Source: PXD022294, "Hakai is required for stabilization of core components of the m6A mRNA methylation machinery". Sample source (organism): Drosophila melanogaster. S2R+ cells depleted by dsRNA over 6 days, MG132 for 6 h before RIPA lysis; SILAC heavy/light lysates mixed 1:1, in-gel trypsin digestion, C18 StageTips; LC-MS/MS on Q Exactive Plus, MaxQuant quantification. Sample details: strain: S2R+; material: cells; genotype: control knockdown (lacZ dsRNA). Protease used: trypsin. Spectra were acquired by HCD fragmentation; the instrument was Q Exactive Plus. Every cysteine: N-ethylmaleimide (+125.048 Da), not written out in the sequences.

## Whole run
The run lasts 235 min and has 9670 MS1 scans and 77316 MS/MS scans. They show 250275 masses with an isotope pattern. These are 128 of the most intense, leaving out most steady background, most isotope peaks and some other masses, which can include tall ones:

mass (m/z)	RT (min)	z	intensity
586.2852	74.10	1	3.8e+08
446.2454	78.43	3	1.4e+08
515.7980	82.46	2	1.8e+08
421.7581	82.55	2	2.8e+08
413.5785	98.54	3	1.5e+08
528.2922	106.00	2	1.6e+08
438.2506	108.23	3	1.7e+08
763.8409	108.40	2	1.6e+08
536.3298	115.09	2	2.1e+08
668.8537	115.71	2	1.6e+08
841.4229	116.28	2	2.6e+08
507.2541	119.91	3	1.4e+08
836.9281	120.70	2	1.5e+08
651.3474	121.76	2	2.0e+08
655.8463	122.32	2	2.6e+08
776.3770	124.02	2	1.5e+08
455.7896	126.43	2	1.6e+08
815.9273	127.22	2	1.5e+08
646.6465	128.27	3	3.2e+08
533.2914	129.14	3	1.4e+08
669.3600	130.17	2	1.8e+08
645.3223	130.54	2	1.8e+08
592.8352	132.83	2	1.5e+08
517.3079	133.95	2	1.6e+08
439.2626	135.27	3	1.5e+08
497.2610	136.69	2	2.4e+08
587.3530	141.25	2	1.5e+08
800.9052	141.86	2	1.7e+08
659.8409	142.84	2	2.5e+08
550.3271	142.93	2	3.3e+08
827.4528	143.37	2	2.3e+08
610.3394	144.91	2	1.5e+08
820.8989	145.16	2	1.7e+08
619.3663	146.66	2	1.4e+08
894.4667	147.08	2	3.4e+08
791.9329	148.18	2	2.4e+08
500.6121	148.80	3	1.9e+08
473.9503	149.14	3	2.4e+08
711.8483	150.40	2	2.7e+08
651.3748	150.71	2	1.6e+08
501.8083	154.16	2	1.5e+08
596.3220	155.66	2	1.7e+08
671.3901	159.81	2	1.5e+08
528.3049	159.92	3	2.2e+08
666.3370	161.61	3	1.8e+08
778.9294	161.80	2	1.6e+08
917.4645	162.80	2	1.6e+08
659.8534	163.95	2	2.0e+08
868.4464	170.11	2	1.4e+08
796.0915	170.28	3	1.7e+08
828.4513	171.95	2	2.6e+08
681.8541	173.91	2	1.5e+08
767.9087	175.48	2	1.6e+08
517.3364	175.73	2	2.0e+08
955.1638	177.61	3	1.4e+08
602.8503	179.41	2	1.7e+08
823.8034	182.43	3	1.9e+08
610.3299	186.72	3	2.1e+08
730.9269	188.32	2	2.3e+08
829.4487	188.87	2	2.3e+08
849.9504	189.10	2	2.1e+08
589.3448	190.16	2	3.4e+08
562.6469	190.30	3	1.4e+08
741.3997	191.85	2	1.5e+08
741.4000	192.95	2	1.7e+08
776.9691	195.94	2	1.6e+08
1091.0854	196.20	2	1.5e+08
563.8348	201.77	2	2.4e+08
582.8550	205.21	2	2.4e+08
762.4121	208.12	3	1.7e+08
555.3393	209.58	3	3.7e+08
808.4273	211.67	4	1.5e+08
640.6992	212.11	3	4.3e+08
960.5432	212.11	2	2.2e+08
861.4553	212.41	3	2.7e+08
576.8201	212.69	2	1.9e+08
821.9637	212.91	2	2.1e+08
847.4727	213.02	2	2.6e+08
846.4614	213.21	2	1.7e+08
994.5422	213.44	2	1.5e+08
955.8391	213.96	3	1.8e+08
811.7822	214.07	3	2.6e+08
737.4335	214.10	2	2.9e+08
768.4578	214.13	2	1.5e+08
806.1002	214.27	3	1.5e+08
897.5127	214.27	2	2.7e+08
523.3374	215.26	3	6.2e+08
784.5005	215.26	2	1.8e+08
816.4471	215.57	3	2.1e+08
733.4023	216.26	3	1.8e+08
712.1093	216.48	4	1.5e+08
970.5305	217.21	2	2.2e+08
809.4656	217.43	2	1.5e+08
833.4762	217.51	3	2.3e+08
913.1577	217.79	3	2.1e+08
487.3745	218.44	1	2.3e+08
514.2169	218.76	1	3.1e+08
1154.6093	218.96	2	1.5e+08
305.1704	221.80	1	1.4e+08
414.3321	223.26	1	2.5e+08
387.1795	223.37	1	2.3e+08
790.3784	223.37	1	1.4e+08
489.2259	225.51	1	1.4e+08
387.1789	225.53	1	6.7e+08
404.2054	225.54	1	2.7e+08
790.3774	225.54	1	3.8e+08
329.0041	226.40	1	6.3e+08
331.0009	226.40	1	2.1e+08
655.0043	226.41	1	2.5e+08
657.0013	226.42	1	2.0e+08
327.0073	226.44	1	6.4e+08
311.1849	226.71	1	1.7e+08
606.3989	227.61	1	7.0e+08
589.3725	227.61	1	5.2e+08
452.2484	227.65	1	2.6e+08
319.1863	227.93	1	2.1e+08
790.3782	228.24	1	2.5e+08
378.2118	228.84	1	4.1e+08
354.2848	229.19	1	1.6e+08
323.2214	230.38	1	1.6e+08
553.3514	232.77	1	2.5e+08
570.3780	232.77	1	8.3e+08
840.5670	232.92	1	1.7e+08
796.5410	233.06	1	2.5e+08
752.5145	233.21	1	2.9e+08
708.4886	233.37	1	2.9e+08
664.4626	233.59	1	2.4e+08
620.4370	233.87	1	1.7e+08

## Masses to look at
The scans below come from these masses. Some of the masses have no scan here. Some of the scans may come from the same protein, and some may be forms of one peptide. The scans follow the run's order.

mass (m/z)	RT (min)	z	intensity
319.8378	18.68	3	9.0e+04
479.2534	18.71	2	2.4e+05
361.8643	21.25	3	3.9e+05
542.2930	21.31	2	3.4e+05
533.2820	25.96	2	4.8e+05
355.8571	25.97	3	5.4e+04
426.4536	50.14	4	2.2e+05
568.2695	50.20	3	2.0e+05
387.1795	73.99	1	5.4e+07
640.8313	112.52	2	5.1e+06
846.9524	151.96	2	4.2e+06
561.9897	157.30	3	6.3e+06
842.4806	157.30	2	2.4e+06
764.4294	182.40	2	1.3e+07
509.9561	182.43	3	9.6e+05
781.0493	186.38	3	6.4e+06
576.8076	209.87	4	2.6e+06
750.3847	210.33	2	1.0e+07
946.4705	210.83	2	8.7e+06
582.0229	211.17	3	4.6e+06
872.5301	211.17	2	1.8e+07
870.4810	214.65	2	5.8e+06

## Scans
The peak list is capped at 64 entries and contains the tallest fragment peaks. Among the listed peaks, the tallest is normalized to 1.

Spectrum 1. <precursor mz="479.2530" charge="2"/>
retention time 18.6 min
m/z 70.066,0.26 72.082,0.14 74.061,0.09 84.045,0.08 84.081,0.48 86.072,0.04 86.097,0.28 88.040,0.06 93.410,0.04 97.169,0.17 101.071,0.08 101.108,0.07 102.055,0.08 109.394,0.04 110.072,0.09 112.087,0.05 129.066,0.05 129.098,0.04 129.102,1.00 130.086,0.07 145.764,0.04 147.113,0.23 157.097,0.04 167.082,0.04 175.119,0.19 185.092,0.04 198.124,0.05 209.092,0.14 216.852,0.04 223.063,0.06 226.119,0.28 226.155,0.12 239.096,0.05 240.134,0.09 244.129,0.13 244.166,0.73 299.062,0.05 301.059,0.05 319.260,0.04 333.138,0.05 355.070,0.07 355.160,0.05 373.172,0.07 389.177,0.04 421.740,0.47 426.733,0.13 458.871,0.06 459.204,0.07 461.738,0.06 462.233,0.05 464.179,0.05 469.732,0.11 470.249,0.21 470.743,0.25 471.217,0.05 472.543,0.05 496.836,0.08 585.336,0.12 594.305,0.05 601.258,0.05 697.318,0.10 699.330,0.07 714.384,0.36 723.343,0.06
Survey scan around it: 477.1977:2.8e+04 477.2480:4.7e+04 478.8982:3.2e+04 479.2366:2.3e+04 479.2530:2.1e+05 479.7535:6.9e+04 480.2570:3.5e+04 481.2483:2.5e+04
Top candidate: DKENNLPK (0.99)
Source protein: DNA polymerase epsilon catalytic subunit 1 (PolE1, Q9VCN1)
Interpreted peaks: [(147.11, "y1"), (244.17, "y2"), (585.34, "y5"), (714.38, "y6"), (421.74, "y7++"), (244.13, "b2"), (373.17, "b3"), (601.26, "b5"), (129.10, "y1-H2O"), (130.09, "y1-NH3"), (226.16, "y2-H2O"), (226.12, "b2-H2O"), (355.16, "b3-H2O"), (697.32, "b6-NH3"), (88.04, "a1"), (470.25, "parent-H2O++"), (470.74, "parent-NH3++"), (471.22, "int(ENNL)"), (70.07, "immonium P"), (84.05, "immonium E-H2O"), (84.08, "immonium K-NH3"), (86.10, "immonium L/I"), (101.11, "immonium K"), (102.06, "immonium E")]

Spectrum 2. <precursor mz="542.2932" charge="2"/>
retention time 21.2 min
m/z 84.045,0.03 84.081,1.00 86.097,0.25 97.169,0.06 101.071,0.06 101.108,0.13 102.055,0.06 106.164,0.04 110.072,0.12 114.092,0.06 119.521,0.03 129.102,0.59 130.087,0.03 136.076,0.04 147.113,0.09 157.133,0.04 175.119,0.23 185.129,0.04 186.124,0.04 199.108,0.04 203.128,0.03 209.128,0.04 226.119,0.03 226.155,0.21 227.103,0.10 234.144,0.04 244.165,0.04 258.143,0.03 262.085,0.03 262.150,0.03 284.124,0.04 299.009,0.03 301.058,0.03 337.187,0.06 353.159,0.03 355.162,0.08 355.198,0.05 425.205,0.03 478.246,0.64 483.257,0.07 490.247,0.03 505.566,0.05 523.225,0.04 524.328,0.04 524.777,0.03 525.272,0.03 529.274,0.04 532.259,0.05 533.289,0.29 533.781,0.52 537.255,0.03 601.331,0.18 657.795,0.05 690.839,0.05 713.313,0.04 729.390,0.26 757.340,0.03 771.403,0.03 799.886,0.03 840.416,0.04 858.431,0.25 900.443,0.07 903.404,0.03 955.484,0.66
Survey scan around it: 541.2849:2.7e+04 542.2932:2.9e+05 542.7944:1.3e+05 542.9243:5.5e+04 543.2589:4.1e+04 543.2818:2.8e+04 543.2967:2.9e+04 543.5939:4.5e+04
Top candidate: KPEGAPVTER (0.99)
Source protein: DNA polymerase epsilon catalytic subunit 1 (PolE1, Q9VCN1)
Interpreted peaks: [(175.12, "y1"), (601.33, "y5"), (729.39, "y7"), (858.43, "y8"), (955.48, "y9"), (478.25, "y9++"), (226.16, "b2"), (355.20, "b3"), (483.26, "b5"), (840.42, "y8-H2O"), (209.13, "b2-NH3"), (337.19, "b3-H2O"), (101.11, "a1"), (533.29, "parent-H2O++"), (533.78, "parent-NH3++"), (199.11, "int(PE-CO)"), (226.12, "int(GAP)"), (227.10, "int(PE)"), (284.12, "int(PEG)"), (355.16, "int(PEGA)"), (84.05, "immonium E-H2O"), (84.08, "immonium K-NH3"), (102.06, "immonium E")]

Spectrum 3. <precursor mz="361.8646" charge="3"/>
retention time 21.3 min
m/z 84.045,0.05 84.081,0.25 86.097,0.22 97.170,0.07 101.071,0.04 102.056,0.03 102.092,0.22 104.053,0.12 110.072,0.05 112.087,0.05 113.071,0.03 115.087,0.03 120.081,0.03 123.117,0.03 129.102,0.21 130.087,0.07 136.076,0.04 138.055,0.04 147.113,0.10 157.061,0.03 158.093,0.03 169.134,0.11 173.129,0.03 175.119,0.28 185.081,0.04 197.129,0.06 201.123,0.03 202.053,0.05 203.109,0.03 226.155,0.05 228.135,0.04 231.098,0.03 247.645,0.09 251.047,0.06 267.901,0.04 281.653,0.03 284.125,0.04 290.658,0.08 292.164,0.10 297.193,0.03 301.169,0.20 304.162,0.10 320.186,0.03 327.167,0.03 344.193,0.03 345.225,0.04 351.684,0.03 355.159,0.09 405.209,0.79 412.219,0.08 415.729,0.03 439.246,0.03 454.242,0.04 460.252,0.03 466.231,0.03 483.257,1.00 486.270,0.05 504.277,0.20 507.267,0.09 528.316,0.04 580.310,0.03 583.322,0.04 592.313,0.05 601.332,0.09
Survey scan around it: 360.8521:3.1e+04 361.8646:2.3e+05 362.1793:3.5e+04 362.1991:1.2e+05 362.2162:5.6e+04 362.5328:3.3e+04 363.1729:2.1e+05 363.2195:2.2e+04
The same neutral mass as scan 2, at another charge and at about the same time. The peaks in common include scan 2's b2, b5, y1 and y5.
Top candidate: KPEGAPVTER (0.99)
Source protein: DNA polymerase epsilon catalytic subunit 1 (PolE1, Q9VCN1)
Interpreted peaks: [(175.12, "y1"), (304.16, "y2"), (405.21, "y3"), (203.11, "y3++"), (504.28, "y4"), (601.33, "y5"), (301.17, "y5++"), (226.16, "b2"), (412.22, "b4"), (483.26, "b5"), (580.31, "b6"), (290.66, "b6++"), (158.09, "y1-NH3"), (486.27, "y4-H2O"), (583.32, "y5-H2O"), (292.16, "y5-H2O++"), (466.23, "b5-NH3"), (281.65, "b6-H2O++"), (169.13, "int(PV-CO)"), (173.13, "int(VT-CO)"), (197.13, "int(PV)"), (201.12, "int(VT)"), (231.10, "int(TE)"), (284.13, "int(PEG)"), (355.16, "int(PEGA)"), (84.05, "immonium E-H2O"), (84.08, "immonium K-NH3"), (102.06, "immonium E"), (112.09, "immonium R-NH3")]

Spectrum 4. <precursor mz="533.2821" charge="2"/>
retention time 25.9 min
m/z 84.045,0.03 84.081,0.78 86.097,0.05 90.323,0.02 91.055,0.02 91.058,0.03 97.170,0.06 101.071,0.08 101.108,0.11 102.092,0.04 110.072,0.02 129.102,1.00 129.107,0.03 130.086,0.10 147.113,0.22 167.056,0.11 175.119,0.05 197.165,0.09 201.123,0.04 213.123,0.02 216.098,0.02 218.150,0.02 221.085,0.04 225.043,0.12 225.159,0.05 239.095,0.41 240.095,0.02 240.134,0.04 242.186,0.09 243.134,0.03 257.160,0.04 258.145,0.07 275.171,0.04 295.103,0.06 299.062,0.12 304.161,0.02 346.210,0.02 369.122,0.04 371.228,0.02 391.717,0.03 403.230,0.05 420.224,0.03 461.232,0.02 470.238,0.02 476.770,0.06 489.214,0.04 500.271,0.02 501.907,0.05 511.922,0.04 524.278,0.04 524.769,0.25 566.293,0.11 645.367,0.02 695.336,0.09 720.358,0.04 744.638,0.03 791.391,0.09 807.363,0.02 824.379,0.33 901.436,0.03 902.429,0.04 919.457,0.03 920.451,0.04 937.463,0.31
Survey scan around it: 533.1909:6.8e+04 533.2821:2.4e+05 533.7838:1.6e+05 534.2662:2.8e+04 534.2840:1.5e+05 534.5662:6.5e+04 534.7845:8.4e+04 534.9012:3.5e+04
Top candidate: KLEEYGAQK (0.99)
Source protein: DNA polymerase epsilon catalytic subunit 1 (PolE1, Q9VCN1)
Interpreted peaks: [(147.11, "y1"), (275.17, "y2"), (346.21, "y3"), (403.23, "y4"), (566.29, "y5"), (695.34, "y6"), (824.38, "y7"), (937.46, "y8"), (242.19, "b2"), (371.23, "b3"), (500.27, "b4"), (720.36, "b6"), (791.39, "b7"), (919.46, "b8"), (129.10, "y1-H2O"), (130.09, "y1-NH3"), (257.16, "y2-H2O"), (258.15, "y2-NH3"), (225.16, "b2-NH3"), (901.44, "b8-H2O"), (902.43, "b8-NH3"), (101.11, "a1"), (524.28, "parent-H2O++"), (524.77, "parent-NH3++"), (84.05, "immonium E-H2O"), (84.08, "immonium K-NH3"), (86.10, "immonium L/I"), (101.07, "immonium Q")]

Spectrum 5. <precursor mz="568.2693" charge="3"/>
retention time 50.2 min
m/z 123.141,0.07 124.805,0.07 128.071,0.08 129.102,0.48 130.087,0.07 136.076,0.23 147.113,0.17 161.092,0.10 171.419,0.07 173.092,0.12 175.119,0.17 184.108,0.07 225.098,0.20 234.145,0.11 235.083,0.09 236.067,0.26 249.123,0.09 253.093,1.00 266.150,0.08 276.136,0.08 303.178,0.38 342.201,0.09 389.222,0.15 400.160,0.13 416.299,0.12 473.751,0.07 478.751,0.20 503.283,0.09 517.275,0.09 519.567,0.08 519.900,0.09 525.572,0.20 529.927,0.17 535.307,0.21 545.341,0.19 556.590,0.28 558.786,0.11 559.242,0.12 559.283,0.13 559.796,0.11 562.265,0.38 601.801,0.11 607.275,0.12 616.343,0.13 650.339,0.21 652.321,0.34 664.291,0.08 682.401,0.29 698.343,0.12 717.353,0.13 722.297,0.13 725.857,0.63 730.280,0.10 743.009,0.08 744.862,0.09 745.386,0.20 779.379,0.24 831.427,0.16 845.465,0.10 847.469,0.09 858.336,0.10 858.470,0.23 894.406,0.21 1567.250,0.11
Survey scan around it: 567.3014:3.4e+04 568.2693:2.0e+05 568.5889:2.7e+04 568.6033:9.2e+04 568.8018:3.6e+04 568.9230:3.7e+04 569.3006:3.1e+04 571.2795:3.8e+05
Top candidate: DHFTNDQYHELRK (0.99)
Source protein: DNA polymerase epsilon catalytic subunit 1 (PolE1, Q9VCN1)
Interpreted peaks: [(147.11, "y1"), (416.30, "y3"), (545.34, "y4"), (682.40, "y5"), (845.47, "y6"), (601.80, "y9++"), (652.32, "y10++"), (725.86, "y11++"), (529.93, "y12+++"), (253.09, "b2"), (400.16, "b3"), (730.28, "b6"), (858.34, "b7"), (129.10, "y1-H2O"), (130.09, "y1-NH3"), (478.75, "y7-NH3++"), (717.35, "y11-NH3++"), (235.08, "b2-H2O"), (225.10, "a2"), (562.27, "parent-H2O+++"), (249.12, "int(FT)"), (136.08, "immonium Y")]

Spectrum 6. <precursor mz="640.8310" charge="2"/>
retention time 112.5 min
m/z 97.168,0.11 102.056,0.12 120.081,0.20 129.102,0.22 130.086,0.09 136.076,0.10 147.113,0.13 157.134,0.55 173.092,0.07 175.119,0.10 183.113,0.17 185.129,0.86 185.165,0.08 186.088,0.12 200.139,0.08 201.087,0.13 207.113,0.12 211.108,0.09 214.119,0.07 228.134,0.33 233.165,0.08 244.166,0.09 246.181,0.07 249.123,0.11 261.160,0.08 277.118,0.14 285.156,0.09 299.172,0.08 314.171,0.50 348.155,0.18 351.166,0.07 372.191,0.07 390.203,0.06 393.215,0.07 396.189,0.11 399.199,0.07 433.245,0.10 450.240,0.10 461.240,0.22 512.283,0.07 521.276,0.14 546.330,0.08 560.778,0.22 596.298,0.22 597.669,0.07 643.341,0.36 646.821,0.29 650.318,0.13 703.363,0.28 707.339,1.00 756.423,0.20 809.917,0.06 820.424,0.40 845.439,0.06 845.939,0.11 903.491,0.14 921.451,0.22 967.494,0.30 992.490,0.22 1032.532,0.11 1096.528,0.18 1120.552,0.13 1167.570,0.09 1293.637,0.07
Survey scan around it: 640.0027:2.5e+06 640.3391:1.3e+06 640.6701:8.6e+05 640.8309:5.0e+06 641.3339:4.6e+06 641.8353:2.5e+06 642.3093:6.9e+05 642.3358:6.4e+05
Top candidate: LAEFLGEQM[Oxidation]VK (0.99)
Source protein: DNA polymerase epsilon catalytic subunit 1 (PolE1, Q9VCN1)
Interpreted peaks: [(147.11, "y1"), (246.18, "y2"), (393.22, "y3"), (521.28, "y4"), (650.32, "y5"), (707.34, "y6"), (820.42, "y7"), (967.49, "y8"), (1096.53, "y9"), (1167.57, "y10"), (185.13, "b2"), (314.17, "b3"), (461.24, "b4"), (129.10, "y1-H2O"), (130.09, "y1-NH3"), (643.34, "y6-CH4SO"), (756.42, "y7-CH4SO"), (903.49, "y8-CH4SO"), (1032.53, "y9-CH4SO"), (157.13, "a2"), (433.25, "a4"), (173.09, "int(AE-CO)"), (201.09, "int(AE)"), (233.17, "int(FL-CO)"), (249.12, "int(EF-CO)"), (261.16, "int(FL)"), (277.12, "int(EF)"), (348.16, "int(AEF)"), (372.19, "int(EFL-H2O)"), (390.20, "int(EFL)"), (102.06, "immonium E"), (120.08, "immonium F")]

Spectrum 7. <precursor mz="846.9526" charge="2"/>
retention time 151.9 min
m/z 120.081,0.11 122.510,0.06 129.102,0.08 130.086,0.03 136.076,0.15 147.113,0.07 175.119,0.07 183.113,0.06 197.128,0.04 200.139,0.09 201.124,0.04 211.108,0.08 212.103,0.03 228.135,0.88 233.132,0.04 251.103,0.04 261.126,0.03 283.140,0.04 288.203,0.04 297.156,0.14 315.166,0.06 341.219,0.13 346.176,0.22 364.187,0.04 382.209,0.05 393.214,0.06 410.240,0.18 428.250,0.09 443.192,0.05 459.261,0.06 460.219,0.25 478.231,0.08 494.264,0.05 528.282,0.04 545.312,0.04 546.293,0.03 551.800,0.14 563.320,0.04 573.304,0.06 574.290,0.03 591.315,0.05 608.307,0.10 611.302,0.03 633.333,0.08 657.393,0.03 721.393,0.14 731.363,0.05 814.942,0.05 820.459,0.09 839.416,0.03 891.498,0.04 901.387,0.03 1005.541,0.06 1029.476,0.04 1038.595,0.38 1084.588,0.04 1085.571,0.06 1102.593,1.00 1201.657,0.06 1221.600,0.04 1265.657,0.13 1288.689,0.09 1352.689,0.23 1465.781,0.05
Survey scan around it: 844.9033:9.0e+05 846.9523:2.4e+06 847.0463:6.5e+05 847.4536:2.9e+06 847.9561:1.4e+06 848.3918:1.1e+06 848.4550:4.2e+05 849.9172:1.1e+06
Top candidate: INISYPNAVLNTM[Oxidation]VK (0.99)
Source protein: DNA polymerase epsilon catalytic subunit 1 (PolE1, Q9VCN1)
Interpreted peaks: [(147.11, "y1"), (393.21, "y3"), (494.26, "y4"), (608.31, "y5"), (721.39, "y6"), (820.46, "y7"), (891.50, "y8"), (1005.54, "y9"), (1102.59, "y10"), (551.80, "y10++"), (1265.66, "y11"), (633.33, "y11++"), (1352.69, "y12"), (1465.78, "y13"), (228.14, "b2"), (341.22, "b3"), (428.25, "b4"), (591.32, "b5"), (129.10, "y1-H2O"), (130.09, "y1-NH3"), (657.39, "y6-CH4SO"), (1038.60, "y10-CH4SO"), (1084.59, "y10-H2O"), (1085.57, "y10-NH3"), (1201.66, "y11-CH4SO"), (1288.69, "y12-CH4SO"), (211.11, "b2-NH3"), (410.24, "b4-H2O"), (573.30, "b5-H2O"), (574.29, "b5-NH3"), (200.14, "a2"), (563.32, "a5"), (183.11, "int(IS-H2O)"), (201.12, "int(IS)"), (212.10, "int(PN)"), (251.10, "int(SY)"), (261.13, "int(YP)"), (283.14, "int(PNA)"), (297.16, "int(NIS-H2O)"), (315.17, "int(NIS)"), (346.18, "int(ISY-H2O)"), (364.19, "int(ISY)"), (382.21, "int(PNAV)"), (478.23, "int(NISY)"), (136.08, "immonium Y")]

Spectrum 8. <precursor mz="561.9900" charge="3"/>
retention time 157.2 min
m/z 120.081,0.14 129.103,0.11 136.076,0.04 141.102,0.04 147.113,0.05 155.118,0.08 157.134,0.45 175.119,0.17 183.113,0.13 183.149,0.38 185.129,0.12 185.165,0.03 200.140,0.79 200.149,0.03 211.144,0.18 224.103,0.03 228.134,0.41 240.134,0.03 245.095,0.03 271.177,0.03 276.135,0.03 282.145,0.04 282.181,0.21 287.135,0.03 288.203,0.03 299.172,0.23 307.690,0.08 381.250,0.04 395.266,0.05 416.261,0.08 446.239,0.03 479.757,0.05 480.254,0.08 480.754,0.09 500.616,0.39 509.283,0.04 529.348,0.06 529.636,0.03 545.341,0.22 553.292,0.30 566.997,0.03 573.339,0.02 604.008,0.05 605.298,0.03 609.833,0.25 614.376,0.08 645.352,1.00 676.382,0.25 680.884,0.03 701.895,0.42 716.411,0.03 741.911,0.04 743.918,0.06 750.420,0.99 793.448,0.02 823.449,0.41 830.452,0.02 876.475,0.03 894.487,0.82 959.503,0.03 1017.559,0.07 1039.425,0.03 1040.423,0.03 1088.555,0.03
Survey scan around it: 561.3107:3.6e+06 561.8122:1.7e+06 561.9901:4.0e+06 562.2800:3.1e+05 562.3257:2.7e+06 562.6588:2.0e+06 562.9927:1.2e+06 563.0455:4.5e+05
Top candidate: AIPLAIFQSEPSVRR (0.99)
Source protein: DNA polymerase epsilon catalytic subunit 1 (PolE1, Q9VCN1)
Interpreted peaks: [(175.12, "y1"), (614.38, "y5"), (307.69, "y5++"), (830.45, "y7"), (479.76, "y8++"), (553.29, "y9++"), (609.83, "y10++"), (645.35, "y11++"), (701.90, "y12++"), (750.42, "y13++"), (500.62, "y13+++"), (185.13, "b2"), (282.18, "b3"), (395.27, "b4"), (1088.56, "y9-NH3"), (741.91, "y13-NH3++"), (157.13, "a2"), (183.15, "int(IP-CO)"), (211.14, "int(IP)"), (276.14, "int(FQ)"), (120.08, "immonium F")]
Likely interfering peptide: NIAFMGTLVR (2+, m/z 561.31): b2 228.13, b3 299.17, b4 446.24, y5 545.34, y6 676.38, y7 823.45, y8 894.49

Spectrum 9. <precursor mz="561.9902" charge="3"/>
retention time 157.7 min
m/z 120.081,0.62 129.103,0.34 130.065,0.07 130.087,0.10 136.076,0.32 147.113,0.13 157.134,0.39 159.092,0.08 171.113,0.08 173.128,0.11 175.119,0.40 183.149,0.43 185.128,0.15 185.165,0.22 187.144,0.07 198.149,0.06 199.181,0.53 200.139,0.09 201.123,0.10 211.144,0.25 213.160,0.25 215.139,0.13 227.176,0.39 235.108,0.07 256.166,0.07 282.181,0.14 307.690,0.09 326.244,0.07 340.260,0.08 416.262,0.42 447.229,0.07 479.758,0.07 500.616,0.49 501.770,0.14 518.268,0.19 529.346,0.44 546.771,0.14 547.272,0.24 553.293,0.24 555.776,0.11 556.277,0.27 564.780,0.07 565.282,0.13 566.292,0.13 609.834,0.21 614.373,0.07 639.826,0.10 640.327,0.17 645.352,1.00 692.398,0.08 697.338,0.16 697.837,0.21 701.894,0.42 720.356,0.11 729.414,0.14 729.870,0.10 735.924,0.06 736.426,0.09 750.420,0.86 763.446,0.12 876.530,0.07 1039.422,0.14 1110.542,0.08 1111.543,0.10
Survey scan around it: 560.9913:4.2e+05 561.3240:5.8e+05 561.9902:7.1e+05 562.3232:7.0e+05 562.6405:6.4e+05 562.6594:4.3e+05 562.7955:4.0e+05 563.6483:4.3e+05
Same precursor as scan 8 and at about the same time. Recurring here: scan 8's y5++, y8++, y9++, y10++, y11++, y12++, y13++ and y13+++.
Top candidate: AIPLAIFQSEPSVRR (0.99)
Source protein: DNA polymerase epsilon catalytic subunit 1 (PolE1, Q9VCN1)
Interpreted peaks: [(175.12, "y1"), (614.37, "y5"), (307.69, "y5++"), (479.76, "y8++"), (553.29, "y9++"), (609.83, "y10++"), (645.35, "y11++"), (701.89, "y12++"), (750.42, "y13++"), (500.62, "y13+++"), (185.13, "b2"), (282.18, "b3"), (157.13, "a2"), (120.08, "immonium F")]

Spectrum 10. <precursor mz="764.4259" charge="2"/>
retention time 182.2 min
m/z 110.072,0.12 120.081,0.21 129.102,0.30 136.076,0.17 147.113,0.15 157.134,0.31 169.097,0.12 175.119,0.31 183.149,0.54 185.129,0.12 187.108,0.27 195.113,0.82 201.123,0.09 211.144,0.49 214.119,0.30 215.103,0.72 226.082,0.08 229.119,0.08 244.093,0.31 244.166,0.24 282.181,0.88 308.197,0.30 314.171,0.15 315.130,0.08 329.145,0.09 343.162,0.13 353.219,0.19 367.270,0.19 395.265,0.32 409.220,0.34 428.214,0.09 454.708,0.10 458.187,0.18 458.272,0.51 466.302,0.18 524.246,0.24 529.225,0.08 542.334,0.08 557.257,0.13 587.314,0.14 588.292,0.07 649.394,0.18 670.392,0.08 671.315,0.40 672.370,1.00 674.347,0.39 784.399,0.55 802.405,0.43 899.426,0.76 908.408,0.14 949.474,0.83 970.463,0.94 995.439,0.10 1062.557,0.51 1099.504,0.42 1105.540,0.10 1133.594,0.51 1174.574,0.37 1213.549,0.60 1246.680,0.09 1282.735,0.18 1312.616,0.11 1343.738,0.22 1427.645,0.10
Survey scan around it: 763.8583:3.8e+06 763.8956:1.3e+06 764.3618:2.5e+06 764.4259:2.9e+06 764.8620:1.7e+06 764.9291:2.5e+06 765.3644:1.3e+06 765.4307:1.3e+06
Against scan 8, the neutral mass is about 156.11 Da lighter. Shared peaks include that scan's b2, b3, b4 and y1. Shifted by that mass, divided by the ion's charge: that scan's y5 to 458.27 (y4 here), y7 to 674.35 (y6 here), y13++ to 672.37 (y12++ here).
Top candidate: AIPLAIFQSEPSVR (0.90)
Source protein: DNA polymerase epsilon catalytic subunit 1 (PolE1, Q9VCN1)
Interpreted peaks: [(175.12, "y1"), (458.27, "y4"), (587.31, "y5"), (674.35, "y6"), (802.41, "y7"), (949.47, "y8"), (1062.56, "y9"), (1133.59, "y10"), (1246.68, "y11"), (1343.74, "y12"), (672.37, "y12++"), (185.13, "b2"), (282.18, "b3"), (395.27, "b4"), (466.30, "b5"), (784.40, "y7-H2O"), (157.13, "a2"), (367.27, "a4"), (542.33, "int(PLAIF)"), (670.39, "int(PLAIFQ)"), (120.08, "immonium F")]
Likely interfering peptide: VDVNEADLFDSFR (2+, m/z 763.86): b2 215.10, b3 314.17, y3 409.22, b4 428.21, y4 524.25, b5 557.26, y5 671.32, y7 899.43, y8 970.46, y9 1099.50, y10 1213.55, y11 1312.62, y12 1427.65

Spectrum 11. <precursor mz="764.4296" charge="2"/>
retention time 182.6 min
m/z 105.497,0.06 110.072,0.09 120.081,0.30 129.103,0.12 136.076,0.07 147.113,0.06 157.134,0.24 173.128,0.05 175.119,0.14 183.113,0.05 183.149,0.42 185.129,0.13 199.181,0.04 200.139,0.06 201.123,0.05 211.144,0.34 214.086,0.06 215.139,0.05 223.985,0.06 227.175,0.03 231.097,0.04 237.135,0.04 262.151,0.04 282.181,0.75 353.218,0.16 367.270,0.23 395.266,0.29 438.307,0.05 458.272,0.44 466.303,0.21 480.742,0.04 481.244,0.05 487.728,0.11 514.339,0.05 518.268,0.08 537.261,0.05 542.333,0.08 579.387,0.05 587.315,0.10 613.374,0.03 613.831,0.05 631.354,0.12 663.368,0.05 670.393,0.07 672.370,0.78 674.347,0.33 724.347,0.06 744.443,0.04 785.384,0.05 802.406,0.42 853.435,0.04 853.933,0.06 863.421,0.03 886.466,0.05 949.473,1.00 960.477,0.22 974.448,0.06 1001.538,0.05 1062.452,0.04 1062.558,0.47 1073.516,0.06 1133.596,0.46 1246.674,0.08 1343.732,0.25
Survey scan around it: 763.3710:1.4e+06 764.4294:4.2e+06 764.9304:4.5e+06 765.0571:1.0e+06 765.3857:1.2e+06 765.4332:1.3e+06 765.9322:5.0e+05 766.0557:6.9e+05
Same precursor as scan 10 and at about the same time. Shared peaks include scan 10's y6, y7, y8, y9, y10, y11, y12 and y12++.
Top candidate: AIPLAIFQSEPSVR (0.99)
Source protein: DNA polymerase epsilon catalytic subunit 1 (PolE1, Q9VCN1)
Interpreted peaks: [(175.12, "y1"), (458.27, "y4"), (587.32, "y5"), (674.35, "y6"), (802.41, "y7"), (949.47, "y8"), (1062.56, "y9"), (1133.60, "y10"), (1246.67, "y11"), (1343.73, "y12"), (672.37, "y12++"), (185.13, "b2"), (282.18, "b3"), (395.27, "b4"), (466.30, "b5"), (579.39, "b6"), (785.38, "y7-NH3"), (663.37, "y12-H2O++"), (157.13, "a2"), (367.27, "a4"), (438.31, "a5"), (183.15, "int(IP-CO)"), (211.14, "int(IP)"), (542.33, "int(PLAIF)"), (670.39, "int(PLAIFQ)"), (120.08, "immonium F")]

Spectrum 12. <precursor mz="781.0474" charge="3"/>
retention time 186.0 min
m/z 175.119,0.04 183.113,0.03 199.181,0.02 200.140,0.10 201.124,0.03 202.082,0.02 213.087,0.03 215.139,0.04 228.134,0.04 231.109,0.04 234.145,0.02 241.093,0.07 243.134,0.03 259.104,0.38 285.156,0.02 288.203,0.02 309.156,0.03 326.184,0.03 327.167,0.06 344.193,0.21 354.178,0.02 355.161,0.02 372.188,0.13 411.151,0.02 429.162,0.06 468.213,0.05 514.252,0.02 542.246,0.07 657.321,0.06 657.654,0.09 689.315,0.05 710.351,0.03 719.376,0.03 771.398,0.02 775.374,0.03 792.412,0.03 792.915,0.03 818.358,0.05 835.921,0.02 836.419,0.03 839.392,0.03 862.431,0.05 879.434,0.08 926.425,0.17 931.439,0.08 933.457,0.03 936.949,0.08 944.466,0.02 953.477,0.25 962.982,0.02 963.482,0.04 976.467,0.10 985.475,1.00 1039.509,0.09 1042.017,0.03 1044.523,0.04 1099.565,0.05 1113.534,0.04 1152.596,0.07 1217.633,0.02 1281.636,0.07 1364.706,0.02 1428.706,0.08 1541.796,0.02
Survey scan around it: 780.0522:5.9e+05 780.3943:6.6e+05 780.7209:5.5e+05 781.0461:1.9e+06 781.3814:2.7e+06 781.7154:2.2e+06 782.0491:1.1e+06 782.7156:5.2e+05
Top candidate: GSNLPDSELFELISENKSM[Oxidation]SK (0.99)
Source protein: DNA polymerase epsilon catalytic subunit 1 (PolE1, Q9VCN1)
Interpreted peaks: [(234.15, "y2"), (468.21, "y4"), (710.35, "y6"), (839.39, "y7"), (926.43, "y8"), (1039.51, "y9"), (1152.60, "y10"), (1281.64, "y11"), (1428.71, "y12"), (1541.80, "y13"), (771.40, "y13++"), (835.92, "y14++"), (879.43, "y15++"), (936.95, "y16++"), (985.48, "y17++"), (1042.02, "y18++"), (259.10, "b3"), (372.19, "b4"), (862.43, "y8-CH4SO"), (1217.63, "y11-CH4SO"), (1364.71, "y12-CH4SO"), (953.48, "y17-CH4SO++"), (976.47, "y17-H2O++"), (241.09, "b3-H2O"), (354.18, "b4-H2O"), (355.16, "b4-NH3"), (231.11, "a3"), (344.19, "a4"), (775.37, "parent-NH3+++"), (183.11, "int(IS-H2O)"), (200.14, "int(NL-CO)"), (201.12, "int(IS)"), (202.08, "int(SN)"), (213.09, "int(PD)"), (215.14, "int(EL-CO)"), (228.13, "int(NL)"), (243.13, "int(EL)"), (429.16, "int(PDSE)"), (542.25, "int(PDSEL)"), (689.32, "int(PDSELF)"), (836.42, "y14++ isotope")]

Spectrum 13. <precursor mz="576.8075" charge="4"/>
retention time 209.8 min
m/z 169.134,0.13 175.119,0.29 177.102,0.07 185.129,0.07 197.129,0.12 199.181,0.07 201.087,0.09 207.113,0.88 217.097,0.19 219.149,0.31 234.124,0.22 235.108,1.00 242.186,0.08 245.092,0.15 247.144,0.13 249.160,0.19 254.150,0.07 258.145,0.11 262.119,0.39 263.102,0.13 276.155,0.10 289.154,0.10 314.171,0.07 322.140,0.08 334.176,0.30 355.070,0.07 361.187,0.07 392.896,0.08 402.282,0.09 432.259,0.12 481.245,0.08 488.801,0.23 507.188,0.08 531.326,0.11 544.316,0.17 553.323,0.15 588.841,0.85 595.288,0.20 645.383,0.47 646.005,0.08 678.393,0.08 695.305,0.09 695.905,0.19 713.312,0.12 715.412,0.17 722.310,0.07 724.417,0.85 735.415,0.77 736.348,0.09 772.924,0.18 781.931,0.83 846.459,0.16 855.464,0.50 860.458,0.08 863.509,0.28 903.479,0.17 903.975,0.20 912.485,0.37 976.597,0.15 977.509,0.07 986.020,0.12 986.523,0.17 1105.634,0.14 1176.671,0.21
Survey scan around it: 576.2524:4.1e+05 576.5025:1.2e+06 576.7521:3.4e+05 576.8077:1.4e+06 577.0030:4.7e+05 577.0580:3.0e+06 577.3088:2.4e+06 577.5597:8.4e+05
Top candidate: YAVFNFDGTLAELKGFEVKR (0.99)
Source protein: DNA polymerase epsilon catalytic subunit 1 (PolE1, Q9VCN1)
Interpreted peaks: [(175.12, "y1"), (402.28, "y3"), (531.33, "y4"), (678.39, "y5"), (735.42, "y6"), (863.51, "y7"), (432.26, "y7++"), (976.60, "y8"), (488.80, "y8++"), (1105.63, "y9"), (553.32, "y9++"), (1176.67, "y10"), (588.84, "y10++"), (392.90, "y10+++"), (645.38, "y11++"), (695.91, "y12++"), (724.42, "y13++"), (781.93, "y14++"), (855.46, "y15++"), (912.49, "y16++"), (986.02, "y17++"), (235.11, "b2"), (334.18, "b3"), (481.25, "b4"), (595.29, "b5"), (544.32, "y9-H2O++"), (715.41, "y13-H2O++"), (772.92, "y14-H2O++"), (846.46, "y15-H2O++"), (903.48, "y16-H2O++"), (903.98, "y16-NH3++"), (977.51, "y17-NH3++"), (217.10, "b2-H2O"), (207.11, "a2"), (185.13, "int(LA)"), (201.09, "int(AE)"), (219.15, "int(VF-CO)"), (234.12, "int(FN-CO)"), (242.19, "int(LK)"), (247.14, "int(VF)"), (262.12, "int(FN)"), (263.10, "int(FD)"), (314.17, "int(LAE)"), (361.19, "int(VFN)"), (986.52, "y17++ isotope")]

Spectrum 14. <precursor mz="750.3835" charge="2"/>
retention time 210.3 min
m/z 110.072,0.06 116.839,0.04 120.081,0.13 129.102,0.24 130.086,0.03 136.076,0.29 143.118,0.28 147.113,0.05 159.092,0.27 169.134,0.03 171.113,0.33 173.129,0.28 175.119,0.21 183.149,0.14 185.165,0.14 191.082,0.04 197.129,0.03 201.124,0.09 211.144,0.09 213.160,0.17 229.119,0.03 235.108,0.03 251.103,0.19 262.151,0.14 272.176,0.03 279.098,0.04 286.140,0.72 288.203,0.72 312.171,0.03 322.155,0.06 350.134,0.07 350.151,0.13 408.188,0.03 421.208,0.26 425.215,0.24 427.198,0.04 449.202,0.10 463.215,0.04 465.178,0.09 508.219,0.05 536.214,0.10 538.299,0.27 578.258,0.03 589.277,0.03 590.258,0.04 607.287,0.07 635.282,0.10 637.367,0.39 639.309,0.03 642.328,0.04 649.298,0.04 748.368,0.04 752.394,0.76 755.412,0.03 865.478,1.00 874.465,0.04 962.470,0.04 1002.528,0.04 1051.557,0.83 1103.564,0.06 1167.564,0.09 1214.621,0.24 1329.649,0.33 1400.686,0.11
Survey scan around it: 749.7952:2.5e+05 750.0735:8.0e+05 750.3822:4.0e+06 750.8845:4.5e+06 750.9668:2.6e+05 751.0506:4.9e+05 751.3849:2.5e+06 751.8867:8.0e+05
Top candidate: VADYWLDVLYSR (0.99)
Source protein: DNA polymerase epsilon catalytic subunit 1 (PolE1, Q9VCN1)
Interpreted peaks: [(175.12, "y1"), (262.15, "y2"), (425.22, "y3"), (538.30, "y4"), (637.37, "y5"), (752.39, "y6"), (865.48, "y7"), (1051.56, "y8"), (1214.62, "y9"), (1329.65, "y10"), (1400.69, "y11"), (171.11, "b2"), (286.14, "b3"), (449.20, "b4"), (635.28, "b5"), (748.37, "b6"), (962.47, "b8"), (408.19, "y3-NH3"), (143.12, "a2"), (421.21, "a4"), (607.29, "a5"), (185.17, "int(VL-CO)"), (201.12, "int(LD-CO)"), (213.16, "int(VL)"), (229.12, "int(LD)"), (251.10, "int(YS)"), (279.10, "int(DY)"), (322.16, "int(YW-CO)"), (350.13, "int(ADY)"), (350.15, "int(YW)"), (465.18, "int(DYW)"), (536.21, "int(ADYW)"), (578.26, "int(DYWL)"), (136.08, "immonium Y"), (159.09, "immonium W")]

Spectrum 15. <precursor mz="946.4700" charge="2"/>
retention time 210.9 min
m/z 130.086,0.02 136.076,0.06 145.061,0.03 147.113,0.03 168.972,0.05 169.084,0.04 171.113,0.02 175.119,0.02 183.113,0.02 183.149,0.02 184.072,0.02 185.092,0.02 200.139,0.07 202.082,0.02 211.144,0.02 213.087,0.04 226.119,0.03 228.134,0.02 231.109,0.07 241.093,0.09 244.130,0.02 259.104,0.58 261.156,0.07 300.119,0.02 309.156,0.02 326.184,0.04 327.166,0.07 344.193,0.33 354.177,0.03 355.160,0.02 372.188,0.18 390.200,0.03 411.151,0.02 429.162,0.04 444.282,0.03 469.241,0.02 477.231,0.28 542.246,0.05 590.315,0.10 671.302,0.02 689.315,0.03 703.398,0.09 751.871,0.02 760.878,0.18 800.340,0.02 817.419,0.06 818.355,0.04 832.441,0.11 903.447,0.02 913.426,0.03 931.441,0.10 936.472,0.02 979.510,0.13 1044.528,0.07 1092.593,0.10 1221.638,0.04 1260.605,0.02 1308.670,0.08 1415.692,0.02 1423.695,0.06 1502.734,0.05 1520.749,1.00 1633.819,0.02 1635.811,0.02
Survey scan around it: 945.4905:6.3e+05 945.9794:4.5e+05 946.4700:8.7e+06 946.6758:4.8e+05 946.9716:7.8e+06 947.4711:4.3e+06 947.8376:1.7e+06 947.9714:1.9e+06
Compared with scan 12, the neutral mass is about 449.19 Da lighter. Shared peaks include that scan's b3 and b4. Moved by the same mass: scan 12's y6 to 261.16 (y2 here), y7 to 390.20 (y3 here), y8 to 477.23 (y4 here), y9 to 590.32 (y5 here), y10 to 703.40 (y6 here).
Top candidate: GSNLPDSELFELISENK (0.99)
Source protein: DNA polymerase epsilon catalytic subunit 1 (PolE1, Q9VCN1)
Interpreted peaks: [(147.11, "y1"), (261.16, "y2"), (390.20, "y3"), (477.23, "y4"), (590.32, "y5"), (703.40, "y6"), (832.44, "y7"), (979.51, "y8"), (1092.59, "y9"), (1221.64, "y10"), (1308.67, "y11"), (1423.70, "y12"), (1520.75, "y13"), (760.88, "y13++"), (1633.82, "y14"), (817.42, "y14++"), (145.06, "b2"), (259.10, "b3"), (372.19, "b4"), (469.24, "b5"), (671.30, "b7"), (800.34, "b8"), (913.43, "b9"), (1502.73, "b14"), (130.09, "y1-NH3"), (244.13, "y2-NH3"), (751.87, "y13-H2O++"), (241.09, "b3-H2O"), (354.18, "b4-H2O"), (355.16, "b4-NH3"), (231.11, "a3"), (344.19, "a4"), (183.15, "int(LP-CO)"), (184.07, "int(SN-H2O)"), (185.09, "int(PD-CO)"), (200.14, "int(NL-CO)"), (202.08, "int(SN)"), (211.14, "int(LP)"), (213.09, "int(PD)"), (228.13, "int(NL)"), (300.12, "int(PDS)"), (429.16, "int(PDSE)"), (542.25, "int(PDSEL)"), (689.32, "int(PDSELF)")]

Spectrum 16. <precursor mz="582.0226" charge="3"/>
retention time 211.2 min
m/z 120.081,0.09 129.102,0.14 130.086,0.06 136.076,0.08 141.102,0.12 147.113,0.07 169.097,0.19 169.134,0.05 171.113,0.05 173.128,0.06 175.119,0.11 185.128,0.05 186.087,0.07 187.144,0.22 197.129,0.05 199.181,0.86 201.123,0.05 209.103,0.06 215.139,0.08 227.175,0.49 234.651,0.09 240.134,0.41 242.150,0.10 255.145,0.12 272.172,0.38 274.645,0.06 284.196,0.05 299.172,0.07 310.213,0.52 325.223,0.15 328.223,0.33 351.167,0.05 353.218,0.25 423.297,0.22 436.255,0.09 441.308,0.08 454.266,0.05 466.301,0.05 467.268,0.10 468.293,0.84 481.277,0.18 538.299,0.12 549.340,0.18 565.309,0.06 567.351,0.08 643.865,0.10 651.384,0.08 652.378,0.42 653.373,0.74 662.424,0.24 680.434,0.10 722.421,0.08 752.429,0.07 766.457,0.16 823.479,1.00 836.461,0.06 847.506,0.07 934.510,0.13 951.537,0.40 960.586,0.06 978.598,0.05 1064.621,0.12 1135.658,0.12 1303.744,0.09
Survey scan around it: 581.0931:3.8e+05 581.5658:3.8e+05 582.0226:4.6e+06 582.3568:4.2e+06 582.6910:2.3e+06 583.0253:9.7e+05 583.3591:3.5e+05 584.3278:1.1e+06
Top candidate: IITIPAALQGLANPVPR (0.99)
Source protein: DNA polymerase epsilon catalytic subunit 1 (PolE1, Q9VCN1)
Interpreted peaks: [(175.12, "y1"), (272.17, "y2"), (468.29, "y4"), (234.65, "y4++"), (653.37, "y6"), (766.46, "y7"), (823.48, "y8"), (951.54, "y9"), (1064.62, "y10"), (1135.66, "y11"), (1303.74, "y13"), (652.38, "y13++"), (227.18, "b2"), (328.22, "b3"), (441.31, "b4"), (680.43, "b7"), (978.60, "b10"), (255.15, "y2-NH3"), (565.31, "y5-NH3"), (934.51, "y9-NH3"), (643.87, "y13-NH3++"), (310.21, "b3-H2O"), (423.30, "b4-H2O"), (662.42, "b7-H2O"), (960.59, "b10-H2O"), (199.18, "a2"), (141.10, "int(PA-CO)"), (169.10, "int(PA)"), (169.13, "int(PV-CO)"), (171.11, "int(GL)"), (185.13, "int(AL)"), (186.09, "int(QG)"), (187.14, "int(IT-CO)"), (197.13, "int(PV)"), (215.14, "int(IT)"), (240.13, "int(PAA)"), (242.15, "int(LQ)"), (299.17, "int(LQG)"), (353.22, "int(IPAA)"), (481.28, "int(PAALQ)"), (538.30, "int(PAALQG)")]

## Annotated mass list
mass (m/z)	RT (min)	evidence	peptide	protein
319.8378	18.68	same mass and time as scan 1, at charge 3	DKENNLPK	PolE1
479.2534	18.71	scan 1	DKENNLPK	PolE1
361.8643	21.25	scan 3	KPEGAPVTER	PolE1
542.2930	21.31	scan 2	KPEGAPVTER	PolE1
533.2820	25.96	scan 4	KLEEYGAQK	PolE1
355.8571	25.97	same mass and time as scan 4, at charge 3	KLEEYGAQK	PolE1
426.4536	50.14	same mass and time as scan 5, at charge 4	DHFTNDQYHELRK	PolE1
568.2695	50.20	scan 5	DHFTNDQYHELRK	PolE1
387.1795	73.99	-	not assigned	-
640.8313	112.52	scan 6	LAEFLGEQM[Oxidation]VK	PolE1
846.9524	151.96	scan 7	INISYPNAVLNTM[Oxidation]VK	PolE1
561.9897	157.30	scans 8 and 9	AIPLAIFQSEPSVRR	PolE1
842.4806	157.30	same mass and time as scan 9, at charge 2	AIPLAIFQSEPSVRR	PolE1
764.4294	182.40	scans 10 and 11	AIPLAIFQSEPSVR	PolE1
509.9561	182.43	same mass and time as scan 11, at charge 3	AIPLAIFQSEPSVR	PolE1
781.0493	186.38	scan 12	GSNLPDSELFELISENKSM[Oxidation]SK	PolE1
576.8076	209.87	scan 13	YAVFNFDGTLAELKGFEVKR	PolE1
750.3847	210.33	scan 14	VADYWLDVLYSR	PolE1
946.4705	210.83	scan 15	GSNLPDSELFELISENK	PolE1
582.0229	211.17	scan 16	IITIPAALQGLANPVPR	PolE1
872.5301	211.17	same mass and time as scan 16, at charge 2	IITIPAALQGLANPVPR	PolE1
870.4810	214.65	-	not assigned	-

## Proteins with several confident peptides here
- Scans 1, 2, 3, 4, 5, 6, 7, 8, 9, 10, 11, 12, 13, 14, 15 and 16: 13 peptides of DNA polymerase epsilon catalytic subunit 1 (PolE1, Q9VCN1). These scans cover residues 886-921, 957-976, 1010-1051, 1061-1071, 1084-1108 and 1145-1161 of its 2236 residues.